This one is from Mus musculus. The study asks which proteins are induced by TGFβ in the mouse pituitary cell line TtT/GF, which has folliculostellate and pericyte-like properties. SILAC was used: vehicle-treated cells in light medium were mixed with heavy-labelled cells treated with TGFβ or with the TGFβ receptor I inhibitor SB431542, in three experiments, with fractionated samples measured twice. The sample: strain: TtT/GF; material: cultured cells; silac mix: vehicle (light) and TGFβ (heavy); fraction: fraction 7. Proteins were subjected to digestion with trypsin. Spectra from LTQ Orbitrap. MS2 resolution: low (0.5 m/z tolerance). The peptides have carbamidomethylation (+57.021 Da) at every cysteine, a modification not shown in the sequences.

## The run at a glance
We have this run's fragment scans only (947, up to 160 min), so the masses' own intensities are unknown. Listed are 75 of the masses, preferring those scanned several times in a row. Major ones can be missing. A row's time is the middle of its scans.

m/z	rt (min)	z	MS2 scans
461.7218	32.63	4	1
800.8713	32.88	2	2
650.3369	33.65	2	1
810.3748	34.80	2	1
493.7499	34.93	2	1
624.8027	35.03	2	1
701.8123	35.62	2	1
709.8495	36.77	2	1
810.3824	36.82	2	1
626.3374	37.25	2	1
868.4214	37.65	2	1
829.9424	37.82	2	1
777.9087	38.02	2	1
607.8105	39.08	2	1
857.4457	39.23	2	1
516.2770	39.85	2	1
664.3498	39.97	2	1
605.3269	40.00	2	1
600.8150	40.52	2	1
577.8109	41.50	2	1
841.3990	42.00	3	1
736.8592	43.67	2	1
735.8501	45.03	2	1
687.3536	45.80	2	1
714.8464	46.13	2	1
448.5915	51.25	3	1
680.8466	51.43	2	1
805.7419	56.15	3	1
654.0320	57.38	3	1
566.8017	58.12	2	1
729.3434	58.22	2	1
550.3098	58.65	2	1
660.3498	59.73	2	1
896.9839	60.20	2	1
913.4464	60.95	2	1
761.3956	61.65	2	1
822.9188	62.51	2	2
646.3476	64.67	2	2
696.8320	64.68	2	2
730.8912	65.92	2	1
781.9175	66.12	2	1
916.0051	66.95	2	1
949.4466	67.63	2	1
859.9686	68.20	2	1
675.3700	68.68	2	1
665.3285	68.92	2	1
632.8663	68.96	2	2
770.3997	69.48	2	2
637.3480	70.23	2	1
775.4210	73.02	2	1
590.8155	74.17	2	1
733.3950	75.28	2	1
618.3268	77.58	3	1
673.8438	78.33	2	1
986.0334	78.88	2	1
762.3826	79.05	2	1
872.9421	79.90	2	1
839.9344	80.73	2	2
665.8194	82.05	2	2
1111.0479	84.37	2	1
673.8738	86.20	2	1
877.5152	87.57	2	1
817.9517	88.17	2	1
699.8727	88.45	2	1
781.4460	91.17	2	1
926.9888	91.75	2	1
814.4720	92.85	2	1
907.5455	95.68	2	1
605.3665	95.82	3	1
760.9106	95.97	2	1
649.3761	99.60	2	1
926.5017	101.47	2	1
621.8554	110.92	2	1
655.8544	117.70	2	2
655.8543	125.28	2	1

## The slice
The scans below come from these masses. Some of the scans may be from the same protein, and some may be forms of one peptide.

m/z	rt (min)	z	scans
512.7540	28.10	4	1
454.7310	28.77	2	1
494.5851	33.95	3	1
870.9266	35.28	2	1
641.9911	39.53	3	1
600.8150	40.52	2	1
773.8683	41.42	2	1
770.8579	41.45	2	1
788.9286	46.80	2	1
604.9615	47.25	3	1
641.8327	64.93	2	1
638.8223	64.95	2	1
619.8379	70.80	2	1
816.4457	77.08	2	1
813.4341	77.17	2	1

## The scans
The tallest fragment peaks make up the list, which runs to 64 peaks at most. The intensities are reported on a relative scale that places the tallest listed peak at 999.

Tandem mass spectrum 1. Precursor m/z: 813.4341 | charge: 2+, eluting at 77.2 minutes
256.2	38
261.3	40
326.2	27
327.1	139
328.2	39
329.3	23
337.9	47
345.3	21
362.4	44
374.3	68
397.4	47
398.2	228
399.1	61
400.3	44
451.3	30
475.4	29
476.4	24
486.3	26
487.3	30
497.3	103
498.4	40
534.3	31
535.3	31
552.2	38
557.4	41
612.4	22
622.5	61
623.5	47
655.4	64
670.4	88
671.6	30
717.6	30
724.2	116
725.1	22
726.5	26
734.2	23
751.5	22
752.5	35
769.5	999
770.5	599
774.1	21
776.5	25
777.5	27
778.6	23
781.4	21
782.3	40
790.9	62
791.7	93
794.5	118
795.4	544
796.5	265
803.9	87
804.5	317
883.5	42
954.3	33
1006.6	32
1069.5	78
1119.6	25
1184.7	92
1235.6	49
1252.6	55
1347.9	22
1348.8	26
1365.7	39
Proposed peptides: {"QSLIDWNNPAIINK": "99%"}
Source protein: Proteasome adapter and scaffold protein ECM29 (Ecpas, Q6PDI5)
Identified fragments: 261.3 (y2), 374.3 (y3), 487.3 (y4), 535.3 (y9++), 557.4 (b5), 655.4 (y6), 726.5 (b6-NH3), 752.5 (y7-NH3), 769.5 (y7), 770.5 (y7 iso1), 804.5 (p-H2O++), 883.5 (y8), 1184.7 (y10), 1235.6 (b11-NH3), 1252.6 (b11), 1348.8 (b12-NH3), 1365.7 (b12)

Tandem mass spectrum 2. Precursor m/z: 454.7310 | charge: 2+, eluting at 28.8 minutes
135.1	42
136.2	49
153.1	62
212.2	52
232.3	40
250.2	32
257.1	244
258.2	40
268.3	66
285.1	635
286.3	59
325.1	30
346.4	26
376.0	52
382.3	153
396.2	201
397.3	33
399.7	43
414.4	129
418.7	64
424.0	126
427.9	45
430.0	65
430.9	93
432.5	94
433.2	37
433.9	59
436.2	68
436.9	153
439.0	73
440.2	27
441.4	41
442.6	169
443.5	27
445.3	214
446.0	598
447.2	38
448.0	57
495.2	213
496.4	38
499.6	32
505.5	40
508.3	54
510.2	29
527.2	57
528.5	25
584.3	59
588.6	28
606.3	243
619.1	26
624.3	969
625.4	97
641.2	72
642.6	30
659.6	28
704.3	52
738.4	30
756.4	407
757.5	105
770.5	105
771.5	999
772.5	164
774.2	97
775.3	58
Proposed peptides: {"HFELGGDK[+6.0201]": "99%"}
Source protein: Large ribosomal subunit protein eL42 (Rpl36a, P83882)
Identified fragments: 135.1 (y1-H2O), 136.2 (y1-NH3), 153.1 (y1), 250.2 (y2-H2O), 257.1 (a2), 268.3 (y2), 285.1 (b2), 325.1 (y3), 382.3 (y4), 396.2 (b3-H2O), 397.3 (b3-H2O iso1), 414.4 (b3), 446.0 (p-H2O++), 495.2 (y5), 496.4 (y5 iso1), 527.2 (b4), 584.3 (b5), 606.3 (y6-H2O), 624.3 (y6), 625.4 (y6 iso1), 641.2 (b6), 738.4 (b7-H2O), 756.4 (b7), 757.5 (b7 iso1), 771.5 (y7), 772.5 (y7 iso1)

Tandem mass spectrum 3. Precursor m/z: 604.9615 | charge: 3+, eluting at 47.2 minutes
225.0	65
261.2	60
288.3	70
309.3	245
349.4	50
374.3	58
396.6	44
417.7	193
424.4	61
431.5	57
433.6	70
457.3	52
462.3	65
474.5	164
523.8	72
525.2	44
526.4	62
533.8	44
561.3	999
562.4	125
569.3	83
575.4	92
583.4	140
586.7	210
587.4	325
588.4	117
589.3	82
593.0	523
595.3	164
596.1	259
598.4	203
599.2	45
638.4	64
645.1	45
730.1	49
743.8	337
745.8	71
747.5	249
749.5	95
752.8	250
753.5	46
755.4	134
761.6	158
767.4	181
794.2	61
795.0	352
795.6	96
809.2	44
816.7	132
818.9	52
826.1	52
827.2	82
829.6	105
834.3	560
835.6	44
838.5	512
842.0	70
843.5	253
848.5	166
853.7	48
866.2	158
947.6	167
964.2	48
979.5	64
Proposed peptides: {"HSWNLEVLSGDHEQR[+6.0201]": "99%"}
Source protein: La-related protein 7 (Larp7, Q05CL8)
Identified fragments: 288.3 (y4++), 309.3 (y2), 374.3 (y6++), 417.7 (y7++), 474.5 (y8++), 523.8 (y9++), 533.8 (b9++), 575.4 (y4), 638.4 (b5), 645.1 (y11++), 743.8 (b13-H2O++), 747.5 (y6), 749.5 (b6-H2O), 752.8 (b13++), 767.4 (b6), 795.0 (y13++), 829.6 (y14-H2O++), 834.3 (y7), 838.5 (y14++), 848.5 (b7-H2O), 947.6 (y8), 979.5 (b8)

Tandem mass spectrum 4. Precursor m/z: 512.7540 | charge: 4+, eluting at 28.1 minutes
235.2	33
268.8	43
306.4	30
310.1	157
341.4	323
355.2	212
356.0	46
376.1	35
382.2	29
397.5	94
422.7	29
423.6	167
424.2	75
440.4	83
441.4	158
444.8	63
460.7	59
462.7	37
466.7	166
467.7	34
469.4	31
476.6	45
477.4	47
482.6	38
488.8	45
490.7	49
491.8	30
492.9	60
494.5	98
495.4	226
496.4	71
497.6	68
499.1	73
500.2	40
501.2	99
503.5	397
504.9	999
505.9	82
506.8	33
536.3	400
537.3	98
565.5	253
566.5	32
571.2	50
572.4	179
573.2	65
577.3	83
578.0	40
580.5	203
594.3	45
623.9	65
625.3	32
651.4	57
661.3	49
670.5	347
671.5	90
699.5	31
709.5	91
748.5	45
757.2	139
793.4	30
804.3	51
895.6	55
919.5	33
Proposed peptides: {"AR[+6.0201]PSPGHPLPHDEDPEER[+6.0201]": "99%"}
Source protein: RNA polymerase II-associated protein 1 (Rpap1, Q80TE0)
Identified fragments: 310.1 (y2), 355.2 (b7++), 466.7 (b13+++), 504.9 (b14+++), 536.3 (y4), 537.3 (y4 iso1), 565.5 (y9++), 572.4 (b6), 573.2 (b6 iso1), 577.3 (b11++), 580.5 (b16+++), 651.4 (y5), 670.5 (y11++), 699.5 (b13++), 709.5 (b7), 757.2 (b14++), 919.5 (b9)

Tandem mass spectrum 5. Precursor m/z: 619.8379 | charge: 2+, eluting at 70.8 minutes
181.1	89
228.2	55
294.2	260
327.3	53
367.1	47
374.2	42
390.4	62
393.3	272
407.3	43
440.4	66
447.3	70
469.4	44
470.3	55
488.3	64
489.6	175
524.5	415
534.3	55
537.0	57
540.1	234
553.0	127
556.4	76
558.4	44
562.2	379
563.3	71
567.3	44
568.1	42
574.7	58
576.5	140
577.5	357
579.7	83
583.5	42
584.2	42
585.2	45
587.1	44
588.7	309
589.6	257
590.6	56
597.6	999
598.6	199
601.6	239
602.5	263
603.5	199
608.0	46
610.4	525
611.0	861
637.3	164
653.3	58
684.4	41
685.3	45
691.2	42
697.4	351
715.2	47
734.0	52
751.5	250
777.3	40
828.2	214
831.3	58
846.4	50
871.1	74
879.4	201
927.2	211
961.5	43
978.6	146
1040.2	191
Proposed peptides: {"EMVQNLMVLR[+6.0201]": "99%"}
Source protein: Glucose-6-phosphate 1-dehydrogenase X (G6pdx, Q00612) (or a close relative)
Identified fragments: 181.1 (y1), 294.2 (y2), 393.3 (y3), 440.4 (y7++), 470.3 (b4-H2O), 488.3 (b4), 524.5 (y4), 584.2 (b5-H2O), 585.2 (b5-NH3), 611.0 (p-H2O++), 637.3 (y5), 697.4 (b6-H2O), 715.2 (b6), 751.5 (y6), 828.2 (b7-H2O), 846.4 (b7), 879.4 (y7), 927.2 (b8-H2O), 961.5 (y8-NH3), 978.6 (y8)

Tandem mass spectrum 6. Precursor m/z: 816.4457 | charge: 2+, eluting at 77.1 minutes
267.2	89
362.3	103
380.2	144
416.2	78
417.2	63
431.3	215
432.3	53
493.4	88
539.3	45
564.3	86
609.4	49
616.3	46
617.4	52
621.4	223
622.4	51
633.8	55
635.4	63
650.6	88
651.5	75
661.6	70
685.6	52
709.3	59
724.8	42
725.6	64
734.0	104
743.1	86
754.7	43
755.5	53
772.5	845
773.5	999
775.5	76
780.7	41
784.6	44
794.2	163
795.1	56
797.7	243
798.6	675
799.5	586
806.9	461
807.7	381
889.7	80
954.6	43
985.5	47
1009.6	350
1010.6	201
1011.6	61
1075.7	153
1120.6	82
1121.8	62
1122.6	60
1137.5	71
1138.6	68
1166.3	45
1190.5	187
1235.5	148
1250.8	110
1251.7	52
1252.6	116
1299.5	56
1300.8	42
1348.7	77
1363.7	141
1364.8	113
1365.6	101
Against scan 1, the neutral mass is about 6.02 Da heavier. Recurring here: scan 1's b11. Shifted by that mass: that scan's y2 to 267.2, y3 to 380.2, y4 to 493.4, y6 to 661.6, y7 to 775.5.
Proposed peptides: {"QSLIDWNNPAIINK[+6.0201]": "99%"}
Source protein: Proteasome adapter and scaffold protein ECM29 (Ecpas, Q6PDI5)
Identified fragments: 267.2 (y2), 362.3 (y3-H2O), 380.2 (y3), 493.4 (y4), 539.3 (b5-H2O), 564.3 (y5), 661.6 (y6), 743.1 (b6), 775.5 (y7), 806.9 (p-H2O++), 889.7 (y8), 954.6 (b8-NH3), 1075.7 (y9), 1190.5 (y10), 1235.5 (b11-NH3), 1252.6 (b11), 1348.7 (b12-NH3)

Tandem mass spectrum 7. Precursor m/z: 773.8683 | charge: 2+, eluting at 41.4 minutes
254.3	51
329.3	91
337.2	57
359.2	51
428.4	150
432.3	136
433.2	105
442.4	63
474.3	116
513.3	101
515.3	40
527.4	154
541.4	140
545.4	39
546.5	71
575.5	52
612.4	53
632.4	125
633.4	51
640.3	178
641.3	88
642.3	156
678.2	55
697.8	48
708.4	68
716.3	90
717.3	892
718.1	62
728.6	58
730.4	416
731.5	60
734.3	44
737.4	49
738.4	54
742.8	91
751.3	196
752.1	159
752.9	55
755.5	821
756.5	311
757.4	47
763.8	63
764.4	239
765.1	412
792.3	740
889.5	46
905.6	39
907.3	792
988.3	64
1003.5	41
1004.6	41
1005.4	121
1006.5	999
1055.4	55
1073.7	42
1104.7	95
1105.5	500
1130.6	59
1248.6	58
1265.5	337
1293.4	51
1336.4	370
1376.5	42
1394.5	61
Proposed peptides: {"LPACVVDCGTGYTK[+6.0201]": "99%"}
Source protein: Actin-related protein 3 (Actr3, Q99JY9)
Identified fragments: 442.4 (b4), 474.3 (y4), 513.3 (a5), 541.4 (b5), 575.5 (y5), 612.4 (a6), 632.4 (y6), 640.3 (b6), 641.3 (b6 iso1), 717.3 (y13++), 737.4 (b7-H2O), 755.5 (b7), 756.5 (b7 iso1), 765.1 (p-H2O++), 792.3 (y7), 889.5 (y8-H2O), 907.3 (y8), 988.3 (y9-H2O), 1006.5 (y9), 1055.4 (b10-H2O), 1105.5 (y10), 1130.6 (b11), 1248.6 (y11-NH3), 1265.5 (y11), 1293.4 (b12), 1336.4 (y12), 1376.5 (b13-H2O), 1394.5 (b13)

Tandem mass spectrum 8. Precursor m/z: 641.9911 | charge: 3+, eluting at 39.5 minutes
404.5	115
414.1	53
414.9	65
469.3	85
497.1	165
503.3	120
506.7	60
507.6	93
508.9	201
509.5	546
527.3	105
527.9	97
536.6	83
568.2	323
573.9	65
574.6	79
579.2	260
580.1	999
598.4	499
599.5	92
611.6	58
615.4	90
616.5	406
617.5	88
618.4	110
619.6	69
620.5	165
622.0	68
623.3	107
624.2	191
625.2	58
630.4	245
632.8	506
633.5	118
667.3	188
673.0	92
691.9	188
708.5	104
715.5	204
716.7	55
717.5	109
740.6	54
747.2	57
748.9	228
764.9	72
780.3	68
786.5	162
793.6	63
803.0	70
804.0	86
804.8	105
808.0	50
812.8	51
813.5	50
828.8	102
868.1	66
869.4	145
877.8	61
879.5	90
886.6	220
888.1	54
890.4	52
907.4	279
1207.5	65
Proposed peptides: {"ADLQNHLDTAQHALQDK[+6.0201]": "99%"}
Source protein: Early endosome antigen 1 (Eea1, Q8BL66)
Identified fragments: 509.5 (y9++ or y4), 580.1 (y5 or y15+++), 623.3 (y11++), 673.0 (b12++), 691.9 (y12++), 708.5 (b13++), 717.5 (y6), 748.9 (y13++), 764.9 (b14++), 804.0 (y14-H2O++), 812.8 (y14++), 828.8 (b15++), 869.4 (y15++), 886.6 (b16++), 890.4 (b8-NH3), 907.4 (b8), 1207.5 (b11)

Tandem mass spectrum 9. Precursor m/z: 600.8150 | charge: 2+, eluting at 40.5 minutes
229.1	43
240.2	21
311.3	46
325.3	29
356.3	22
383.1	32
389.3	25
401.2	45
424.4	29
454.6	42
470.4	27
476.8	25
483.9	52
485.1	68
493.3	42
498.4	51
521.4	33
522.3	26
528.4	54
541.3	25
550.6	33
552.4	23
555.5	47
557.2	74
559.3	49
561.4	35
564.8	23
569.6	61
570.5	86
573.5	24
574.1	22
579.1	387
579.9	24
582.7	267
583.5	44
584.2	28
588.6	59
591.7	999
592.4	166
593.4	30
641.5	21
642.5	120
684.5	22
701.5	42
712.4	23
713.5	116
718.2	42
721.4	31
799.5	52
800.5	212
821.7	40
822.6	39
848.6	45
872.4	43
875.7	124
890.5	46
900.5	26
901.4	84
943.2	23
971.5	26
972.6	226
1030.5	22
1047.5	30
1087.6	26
Proposed peptides: {"IDATSASMLASK[+6.0201]": "99%"}
Source protein: Protein disulfide-isomerase A4 (Pdia4, P08003)
Identified fragments: 240.2 (y2), 311.3 (y3), 401.2 (b4), 424.4 (y4), 470.4 (b5-H2O), 541.3 (b6-H2O), 555.5 (y5), 559.3 (b6), 591.7 (p-H2O++), 642.5 (y6), 713.5 (y7), 800.5 (y8), 872.4 (b9-H2O), 890.5 (b9), 901.4 (y9), 972.6 (y10), 1087.6 (y11)

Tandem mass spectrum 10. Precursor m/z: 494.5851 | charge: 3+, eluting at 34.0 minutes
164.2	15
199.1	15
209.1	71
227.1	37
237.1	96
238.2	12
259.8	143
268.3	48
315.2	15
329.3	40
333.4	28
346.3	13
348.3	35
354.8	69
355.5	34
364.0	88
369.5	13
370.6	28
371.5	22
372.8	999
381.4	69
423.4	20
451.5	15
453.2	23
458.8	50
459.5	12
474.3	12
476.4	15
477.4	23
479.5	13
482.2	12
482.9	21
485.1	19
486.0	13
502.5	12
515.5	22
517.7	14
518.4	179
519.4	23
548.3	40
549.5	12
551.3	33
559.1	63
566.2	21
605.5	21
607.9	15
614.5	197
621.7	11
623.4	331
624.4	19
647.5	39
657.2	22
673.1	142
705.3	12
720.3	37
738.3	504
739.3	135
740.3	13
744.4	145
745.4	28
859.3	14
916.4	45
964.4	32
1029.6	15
Proposed peptides: {"HVESIGDPEHISR[+6.0201]": "99%"}
Source protein: Alpha-2-macroglobulin receptor-associated protein (Lrpap1, P55302)
Identified fragments: 209.1 (a2), 237.1 (b2), 259.8 (y4++), 268.3 (y2), 348.3 (b3-H2O), 364.0 (y6-H2O++), 372.8 (y6++), 381.4 (y3), 453.2 (b4), 458.8 (y8++), 482.9 (b9++), 515.5 (y9++), 518.4 (y4), 519.4 (y4 iso1), 548.3 (b5-H2O), 549.5 (b5-H2O iso1), 551.3 (b10++), 559.1 (y10++), 566.2 (b5), 614.5 (y11-H2O++), 623.4 (y11++ or b6), 647.5 (y5), 673.1 (y12++), 720.3 (b7-H2O), 738.3 (b7), 739.3 (b7 iso1), 744.4 (y6), 745.4 (y6 iso1), 916.4 (y8), 964.4 (b9)

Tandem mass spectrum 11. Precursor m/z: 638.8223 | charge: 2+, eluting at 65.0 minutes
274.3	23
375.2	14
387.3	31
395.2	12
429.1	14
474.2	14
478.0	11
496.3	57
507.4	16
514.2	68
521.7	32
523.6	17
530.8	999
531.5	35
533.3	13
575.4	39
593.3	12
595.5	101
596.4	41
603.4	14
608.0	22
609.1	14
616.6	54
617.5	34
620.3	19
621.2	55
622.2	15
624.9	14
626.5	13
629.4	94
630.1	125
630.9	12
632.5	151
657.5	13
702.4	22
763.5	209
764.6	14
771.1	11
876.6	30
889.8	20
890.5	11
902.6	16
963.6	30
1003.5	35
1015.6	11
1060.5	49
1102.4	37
Proposed peptides: {"TDPSIMGGMIVR": "99%"}
Source protein: ATP synthase peripheral stalk subunit OSCP, mitochondrial (Atp5po, Q9DB20)
Identified fragments: 274.3 (y2), 387.3 (y3), 496.3 (b5-H2O), 514.2 (b5), 530.8 (y10++), 575.4 (y5), 630.1 (p-H2O++), 632.5 (y6), 702.4 (b7), 763.5 (y7), 764.6 (y7 iso1), 876.6 (y8), 963.6 (y9), 1003.5 (b10), 1060.5 (y10), 1102.4 (b11)

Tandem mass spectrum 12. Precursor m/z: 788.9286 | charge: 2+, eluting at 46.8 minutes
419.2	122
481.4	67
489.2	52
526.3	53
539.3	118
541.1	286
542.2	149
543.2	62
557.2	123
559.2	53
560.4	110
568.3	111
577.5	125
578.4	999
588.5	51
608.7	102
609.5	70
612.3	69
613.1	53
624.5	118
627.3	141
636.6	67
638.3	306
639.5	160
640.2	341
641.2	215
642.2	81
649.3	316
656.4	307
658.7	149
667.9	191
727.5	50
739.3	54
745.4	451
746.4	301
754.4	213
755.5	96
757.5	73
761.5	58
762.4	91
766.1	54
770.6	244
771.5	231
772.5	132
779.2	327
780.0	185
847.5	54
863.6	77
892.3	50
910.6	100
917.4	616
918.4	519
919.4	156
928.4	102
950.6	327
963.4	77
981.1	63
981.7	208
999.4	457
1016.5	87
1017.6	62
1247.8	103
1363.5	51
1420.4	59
Proposed peptides: {"LESPTVSTLAPPSSGK[+6.0201]": "99%"}
Source protein: Pyrroline-5-carboxylate reductase 2 (Pycr2, Q922Q4)
Identified fragments: 481.4 (y5), 560.4 (y6-H2O), 578.4 (y6), 624.5 (y13++), 627.3 (b6), 649.3 (y7), 667.9 (y14++), 762.4 (y8), 863.6 (y9), 910.6 (b9-H2O), 928.4 (b9), 950.6 (y10), 999.4 (b10), 1247.8 (y13)

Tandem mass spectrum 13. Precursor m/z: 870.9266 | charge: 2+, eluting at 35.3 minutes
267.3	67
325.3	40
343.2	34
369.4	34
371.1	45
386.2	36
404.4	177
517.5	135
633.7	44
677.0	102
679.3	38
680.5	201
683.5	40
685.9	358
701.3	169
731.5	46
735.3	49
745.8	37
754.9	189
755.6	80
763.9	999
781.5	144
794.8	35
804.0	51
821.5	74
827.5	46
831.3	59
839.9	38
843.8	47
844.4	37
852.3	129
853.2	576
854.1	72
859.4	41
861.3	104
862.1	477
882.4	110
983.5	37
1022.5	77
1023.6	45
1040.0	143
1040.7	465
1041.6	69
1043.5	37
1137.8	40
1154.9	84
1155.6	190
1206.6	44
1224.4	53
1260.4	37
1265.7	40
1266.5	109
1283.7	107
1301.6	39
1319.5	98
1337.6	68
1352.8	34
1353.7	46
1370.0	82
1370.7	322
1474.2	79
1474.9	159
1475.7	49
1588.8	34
Proposed peptides: {"VDGVSQDGTTTYIHNK[+6.0201]": "99%"}
Source protein: Transmembrane protein 181A (Tmem181a, A0A338P7C9)
Identified fragments: 267.3 (y2), 343.2 (a4), 371.1 (b4), 386.2 (y3-H2O), 404.4 (y3), 517.5 (y4), 677.0 (y12-H2O++), 680.5 (y5), 683.5 (b7-H2O), 685.9 (y12++), 701.3 (b7), 735.3 (y13++), 754.9 (y14-H2O++), 763.9 (y14++), 781.5 (y6), 821.5 (y15++), 859.4 (b9), 862.1 (p-H2O++), 882.4 (y7), 983.5 (y8), 1022.5 (y9-H2O), 1040.7 (y9), 1041.6 (y9 iso1), 1043.5 (b11-H2O), 1155.6 (y10), 1206.6 (b12-H2O), 1224.4 (b12), 1265.7 (y11-H2O), 1266.5 (y11-NH3), 1283.7 (y11), 1319.5 (b13-H2O), 1337.6 (b13), 1352.8 (y12-H2O), 1353.7 (y12-NH3), 1370.7 (y12), 1474.9 (b14), 1588.8 (b15)

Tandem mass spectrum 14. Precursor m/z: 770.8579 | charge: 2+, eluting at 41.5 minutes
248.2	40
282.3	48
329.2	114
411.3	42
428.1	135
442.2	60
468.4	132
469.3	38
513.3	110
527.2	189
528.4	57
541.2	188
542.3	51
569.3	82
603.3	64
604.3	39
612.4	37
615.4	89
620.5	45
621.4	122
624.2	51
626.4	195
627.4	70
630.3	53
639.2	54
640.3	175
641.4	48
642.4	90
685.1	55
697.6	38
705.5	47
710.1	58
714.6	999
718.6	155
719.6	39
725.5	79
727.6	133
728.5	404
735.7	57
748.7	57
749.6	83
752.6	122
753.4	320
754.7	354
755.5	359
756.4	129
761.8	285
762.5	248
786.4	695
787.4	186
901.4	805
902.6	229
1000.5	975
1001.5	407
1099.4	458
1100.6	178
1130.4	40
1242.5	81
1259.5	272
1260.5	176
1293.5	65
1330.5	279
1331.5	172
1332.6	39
Against scan 7, this peptide measures about 6.02 Da lighter. Shared peaks include that scan's b4, b5, b6, b7, b11 and b12. Moved by the same mass: scan 7's y4 to 468.4, y5 to 569.3, y6 to 626.4, y7 to 786.4, y8 to 901.4.
Proposed peptides: {"LPACVVDCGTGYTK": "99%"}
Source protein: Actin-related protein 3 (Actr3, Q99JY9)
Identified fragments: 248.2 (y2), 282.3 (b3), 411.3 (y3), 442.2 (b4), 468.4 (y4), 469.3 (y4 iso1), 513.3 (a5), 541.2 (b5), 542.3 (b5 iso1), 569.3 (y5), 612.4 (a6), 621.4 (y11-H2O++), 626.4 (y6), 627.4 (y6 iso1), 630.3 (y11++), 640.3 (b6), 641.4 (b6 iso1), 714.6 (y13++), 755.5 (b7), 756.4 (b7 iso1), 761.8 (p-H2O++), 786.4 (y7), 787.4 (y7 iso1), 901.4 (y8), 902.6 (y8 iso1), 1000.5 (y9), 1001.5 (y9 iso1), 1099.4 (y10), 1100.6 (y10 iso1), 1130.4 (b11), 1242.5 (y11-NH3), 1259.5 (y11), 1260.5 (y11 iso1), 1293.5 (b12), 1330.5 (y12), 1331.5 (y12 iso1)

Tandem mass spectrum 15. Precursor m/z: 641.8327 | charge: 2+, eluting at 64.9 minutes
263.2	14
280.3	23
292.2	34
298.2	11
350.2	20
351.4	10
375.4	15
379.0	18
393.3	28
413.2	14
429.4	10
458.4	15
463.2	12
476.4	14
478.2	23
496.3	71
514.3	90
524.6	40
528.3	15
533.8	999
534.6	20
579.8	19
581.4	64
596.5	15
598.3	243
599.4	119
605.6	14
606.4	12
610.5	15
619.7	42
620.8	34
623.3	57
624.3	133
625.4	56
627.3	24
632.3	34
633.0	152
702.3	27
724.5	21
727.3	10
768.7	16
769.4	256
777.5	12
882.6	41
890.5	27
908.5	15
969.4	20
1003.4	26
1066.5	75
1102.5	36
Compared with scan 11, the neutral mass is about 6.02 Da heavier. The peaks in common include that scan's b5, b7, b10 and b11. Moved by the same mass: scan 11's y2 to 280.3, y3 to 393.3, y5 to 581.4, y7 to 769.4, y8 to 882.6.
Proposed peptides: {"TDPSIMGGMIVR[+6.0201]": "99%"}
Source protein: ATP synthase peripheral stalk subunit OSCP, mitochondrial (Atp5po, Q9DB20)
Identified fragments: 280.3 (y2), 393.3 (y3), 496.3 (b5-H2O), 514.3 (b5), 524.6 (y4), 533.8 (y10++), 581.4 (y5), 627.3 (b6-H2O), 633.0 (p-H2O++), 702.3 (b7), 769.4 (y7), 882.6 (y8), 890.5 (b9), 969.4 (y9), 1003.4 (b10), 1066.5 (y10), 1102.5 (b11)

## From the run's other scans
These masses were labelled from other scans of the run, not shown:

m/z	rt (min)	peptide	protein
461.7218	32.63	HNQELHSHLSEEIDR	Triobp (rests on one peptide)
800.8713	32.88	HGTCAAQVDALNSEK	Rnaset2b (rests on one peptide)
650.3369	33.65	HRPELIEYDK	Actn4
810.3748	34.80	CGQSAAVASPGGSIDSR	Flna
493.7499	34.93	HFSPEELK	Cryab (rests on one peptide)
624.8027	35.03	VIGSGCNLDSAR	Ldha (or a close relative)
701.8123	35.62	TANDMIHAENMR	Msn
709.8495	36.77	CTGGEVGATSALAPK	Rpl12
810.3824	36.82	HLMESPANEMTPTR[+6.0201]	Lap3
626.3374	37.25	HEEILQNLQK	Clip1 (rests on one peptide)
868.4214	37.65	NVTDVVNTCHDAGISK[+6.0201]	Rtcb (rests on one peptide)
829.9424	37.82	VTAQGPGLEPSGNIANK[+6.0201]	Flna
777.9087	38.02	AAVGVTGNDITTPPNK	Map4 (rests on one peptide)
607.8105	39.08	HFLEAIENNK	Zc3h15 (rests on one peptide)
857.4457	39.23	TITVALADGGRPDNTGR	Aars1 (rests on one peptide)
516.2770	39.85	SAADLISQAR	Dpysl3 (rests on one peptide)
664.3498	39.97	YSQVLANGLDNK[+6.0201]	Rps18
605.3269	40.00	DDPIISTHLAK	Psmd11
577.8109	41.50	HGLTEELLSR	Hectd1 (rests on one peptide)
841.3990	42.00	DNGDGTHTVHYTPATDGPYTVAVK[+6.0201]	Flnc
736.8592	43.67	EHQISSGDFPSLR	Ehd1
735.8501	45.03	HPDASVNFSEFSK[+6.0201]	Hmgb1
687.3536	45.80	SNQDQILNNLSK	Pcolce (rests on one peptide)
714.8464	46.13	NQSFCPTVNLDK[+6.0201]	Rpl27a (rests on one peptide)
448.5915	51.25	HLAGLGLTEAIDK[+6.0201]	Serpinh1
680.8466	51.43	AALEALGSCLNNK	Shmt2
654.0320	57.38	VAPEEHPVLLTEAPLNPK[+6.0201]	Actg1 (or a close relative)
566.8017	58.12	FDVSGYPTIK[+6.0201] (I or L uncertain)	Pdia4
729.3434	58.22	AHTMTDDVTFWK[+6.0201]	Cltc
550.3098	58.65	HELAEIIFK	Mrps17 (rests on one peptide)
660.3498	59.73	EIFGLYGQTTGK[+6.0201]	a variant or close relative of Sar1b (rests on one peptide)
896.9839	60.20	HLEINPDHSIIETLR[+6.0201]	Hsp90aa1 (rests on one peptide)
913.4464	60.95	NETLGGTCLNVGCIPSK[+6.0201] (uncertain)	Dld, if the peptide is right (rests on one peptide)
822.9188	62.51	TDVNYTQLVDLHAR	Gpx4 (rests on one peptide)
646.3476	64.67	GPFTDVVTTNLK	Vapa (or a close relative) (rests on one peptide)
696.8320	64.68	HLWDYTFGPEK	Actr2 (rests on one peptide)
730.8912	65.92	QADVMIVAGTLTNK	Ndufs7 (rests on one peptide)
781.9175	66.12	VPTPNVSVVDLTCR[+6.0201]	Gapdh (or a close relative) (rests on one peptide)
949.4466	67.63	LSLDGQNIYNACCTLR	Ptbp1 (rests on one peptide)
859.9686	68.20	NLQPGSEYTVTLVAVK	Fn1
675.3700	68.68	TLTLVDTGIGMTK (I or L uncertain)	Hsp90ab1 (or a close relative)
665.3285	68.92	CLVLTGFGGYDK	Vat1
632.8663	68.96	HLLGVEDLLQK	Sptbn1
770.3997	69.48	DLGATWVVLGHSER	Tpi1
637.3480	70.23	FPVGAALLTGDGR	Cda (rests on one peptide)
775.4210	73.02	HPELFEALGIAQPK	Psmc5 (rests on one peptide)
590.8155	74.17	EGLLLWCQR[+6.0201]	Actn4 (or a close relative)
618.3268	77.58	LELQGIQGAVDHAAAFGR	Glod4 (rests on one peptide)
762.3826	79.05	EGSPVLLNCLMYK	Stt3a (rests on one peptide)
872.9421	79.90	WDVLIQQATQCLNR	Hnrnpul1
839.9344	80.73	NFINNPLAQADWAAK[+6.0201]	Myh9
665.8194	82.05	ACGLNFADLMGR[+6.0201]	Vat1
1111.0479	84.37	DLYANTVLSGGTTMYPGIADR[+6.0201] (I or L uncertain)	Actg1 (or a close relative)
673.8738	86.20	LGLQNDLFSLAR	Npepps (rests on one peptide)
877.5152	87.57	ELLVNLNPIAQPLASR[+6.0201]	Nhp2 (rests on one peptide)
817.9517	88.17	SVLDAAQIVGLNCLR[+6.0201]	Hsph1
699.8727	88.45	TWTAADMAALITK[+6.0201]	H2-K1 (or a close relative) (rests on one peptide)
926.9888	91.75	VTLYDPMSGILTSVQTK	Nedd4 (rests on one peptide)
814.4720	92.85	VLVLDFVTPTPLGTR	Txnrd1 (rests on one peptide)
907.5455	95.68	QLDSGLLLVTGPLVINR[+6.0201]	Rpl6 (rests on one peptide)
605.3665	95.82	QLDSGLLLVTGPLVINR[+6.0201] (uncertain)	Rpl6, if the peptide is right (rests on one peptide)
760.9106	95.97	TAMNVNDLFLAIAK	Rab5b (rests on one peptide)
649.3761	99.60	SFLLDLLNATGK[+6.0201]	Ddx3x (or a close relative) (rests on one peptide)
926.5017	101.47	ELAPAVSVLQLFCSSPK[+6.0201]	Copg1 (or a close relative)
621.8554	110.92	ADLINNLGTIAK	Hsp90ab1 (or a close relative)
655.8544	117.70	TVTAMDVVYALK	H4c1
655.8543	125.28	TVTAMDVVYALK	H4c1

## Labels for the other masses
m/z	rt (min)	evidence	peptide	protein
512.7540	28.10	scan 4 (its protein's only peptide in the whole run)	AR[+6.0201]PSPGHPLPHDEDPEER[+6.0201]	Rpap1 (rests on one peptide)
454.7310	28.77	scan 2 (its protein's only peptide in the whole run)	HFELGGDK[+6.0201]	Rpl36a (rests on one peptide)
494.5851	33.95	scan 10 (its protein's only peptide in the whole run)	HVESIGDPEHISR[+6.0201]	Lrpap1 (rests on one peptide)
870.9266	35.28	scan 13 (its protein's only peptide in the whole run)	VDGVSQDGTTTYIHNK[+6.0201]	Tmem181a (rests on one peptide)
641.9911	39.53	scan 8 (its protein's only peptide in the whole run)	ADLQNHLDTAQHALQDK[+6.0201]	Eea1 (rests on one peptide)
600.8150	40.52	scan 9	IDATSASMLASK[+6.0201]	Pdia4
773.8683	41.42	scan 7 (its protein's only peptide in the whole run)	LPACVVDCGTGYTK[+6.0201]	Actr3 (rests on one peptide)
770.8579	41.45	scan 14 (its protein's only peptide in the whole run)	LPACVVDCGTGYTK	Actr3 (rests on one peptide)
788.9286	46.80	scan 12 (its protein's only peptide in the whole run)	LESPTVSTLAPPSSGK[+6.0201]	Pycr2 (rests on one peptide)
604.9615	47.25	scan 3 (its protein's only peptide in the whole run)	HSWNLEVLSGDHEQR[+6.0201]	Larp7 (rests on one peptide)
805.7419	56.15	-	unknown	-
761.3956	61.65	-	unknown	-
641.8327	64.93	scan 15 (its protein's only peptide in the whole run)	TDPSIMGGMIVR[+6.0201]	Atp5po (rests on one peptide)
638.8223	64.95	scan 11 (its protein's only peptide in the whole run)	TDPSIMGGMIVR	Atp5po (rests on one peptide)
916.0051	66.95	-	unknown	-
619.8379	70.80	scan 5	EMVQNLMVLR[+6.0201]	G6pdx (or a close relative)
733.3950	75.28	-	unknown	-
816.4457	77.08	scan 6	QSLIDWNNPAIINK[+6.0201]	Ecpas
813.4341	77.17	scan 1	QSLIDWNNPAIINK	Ecpas
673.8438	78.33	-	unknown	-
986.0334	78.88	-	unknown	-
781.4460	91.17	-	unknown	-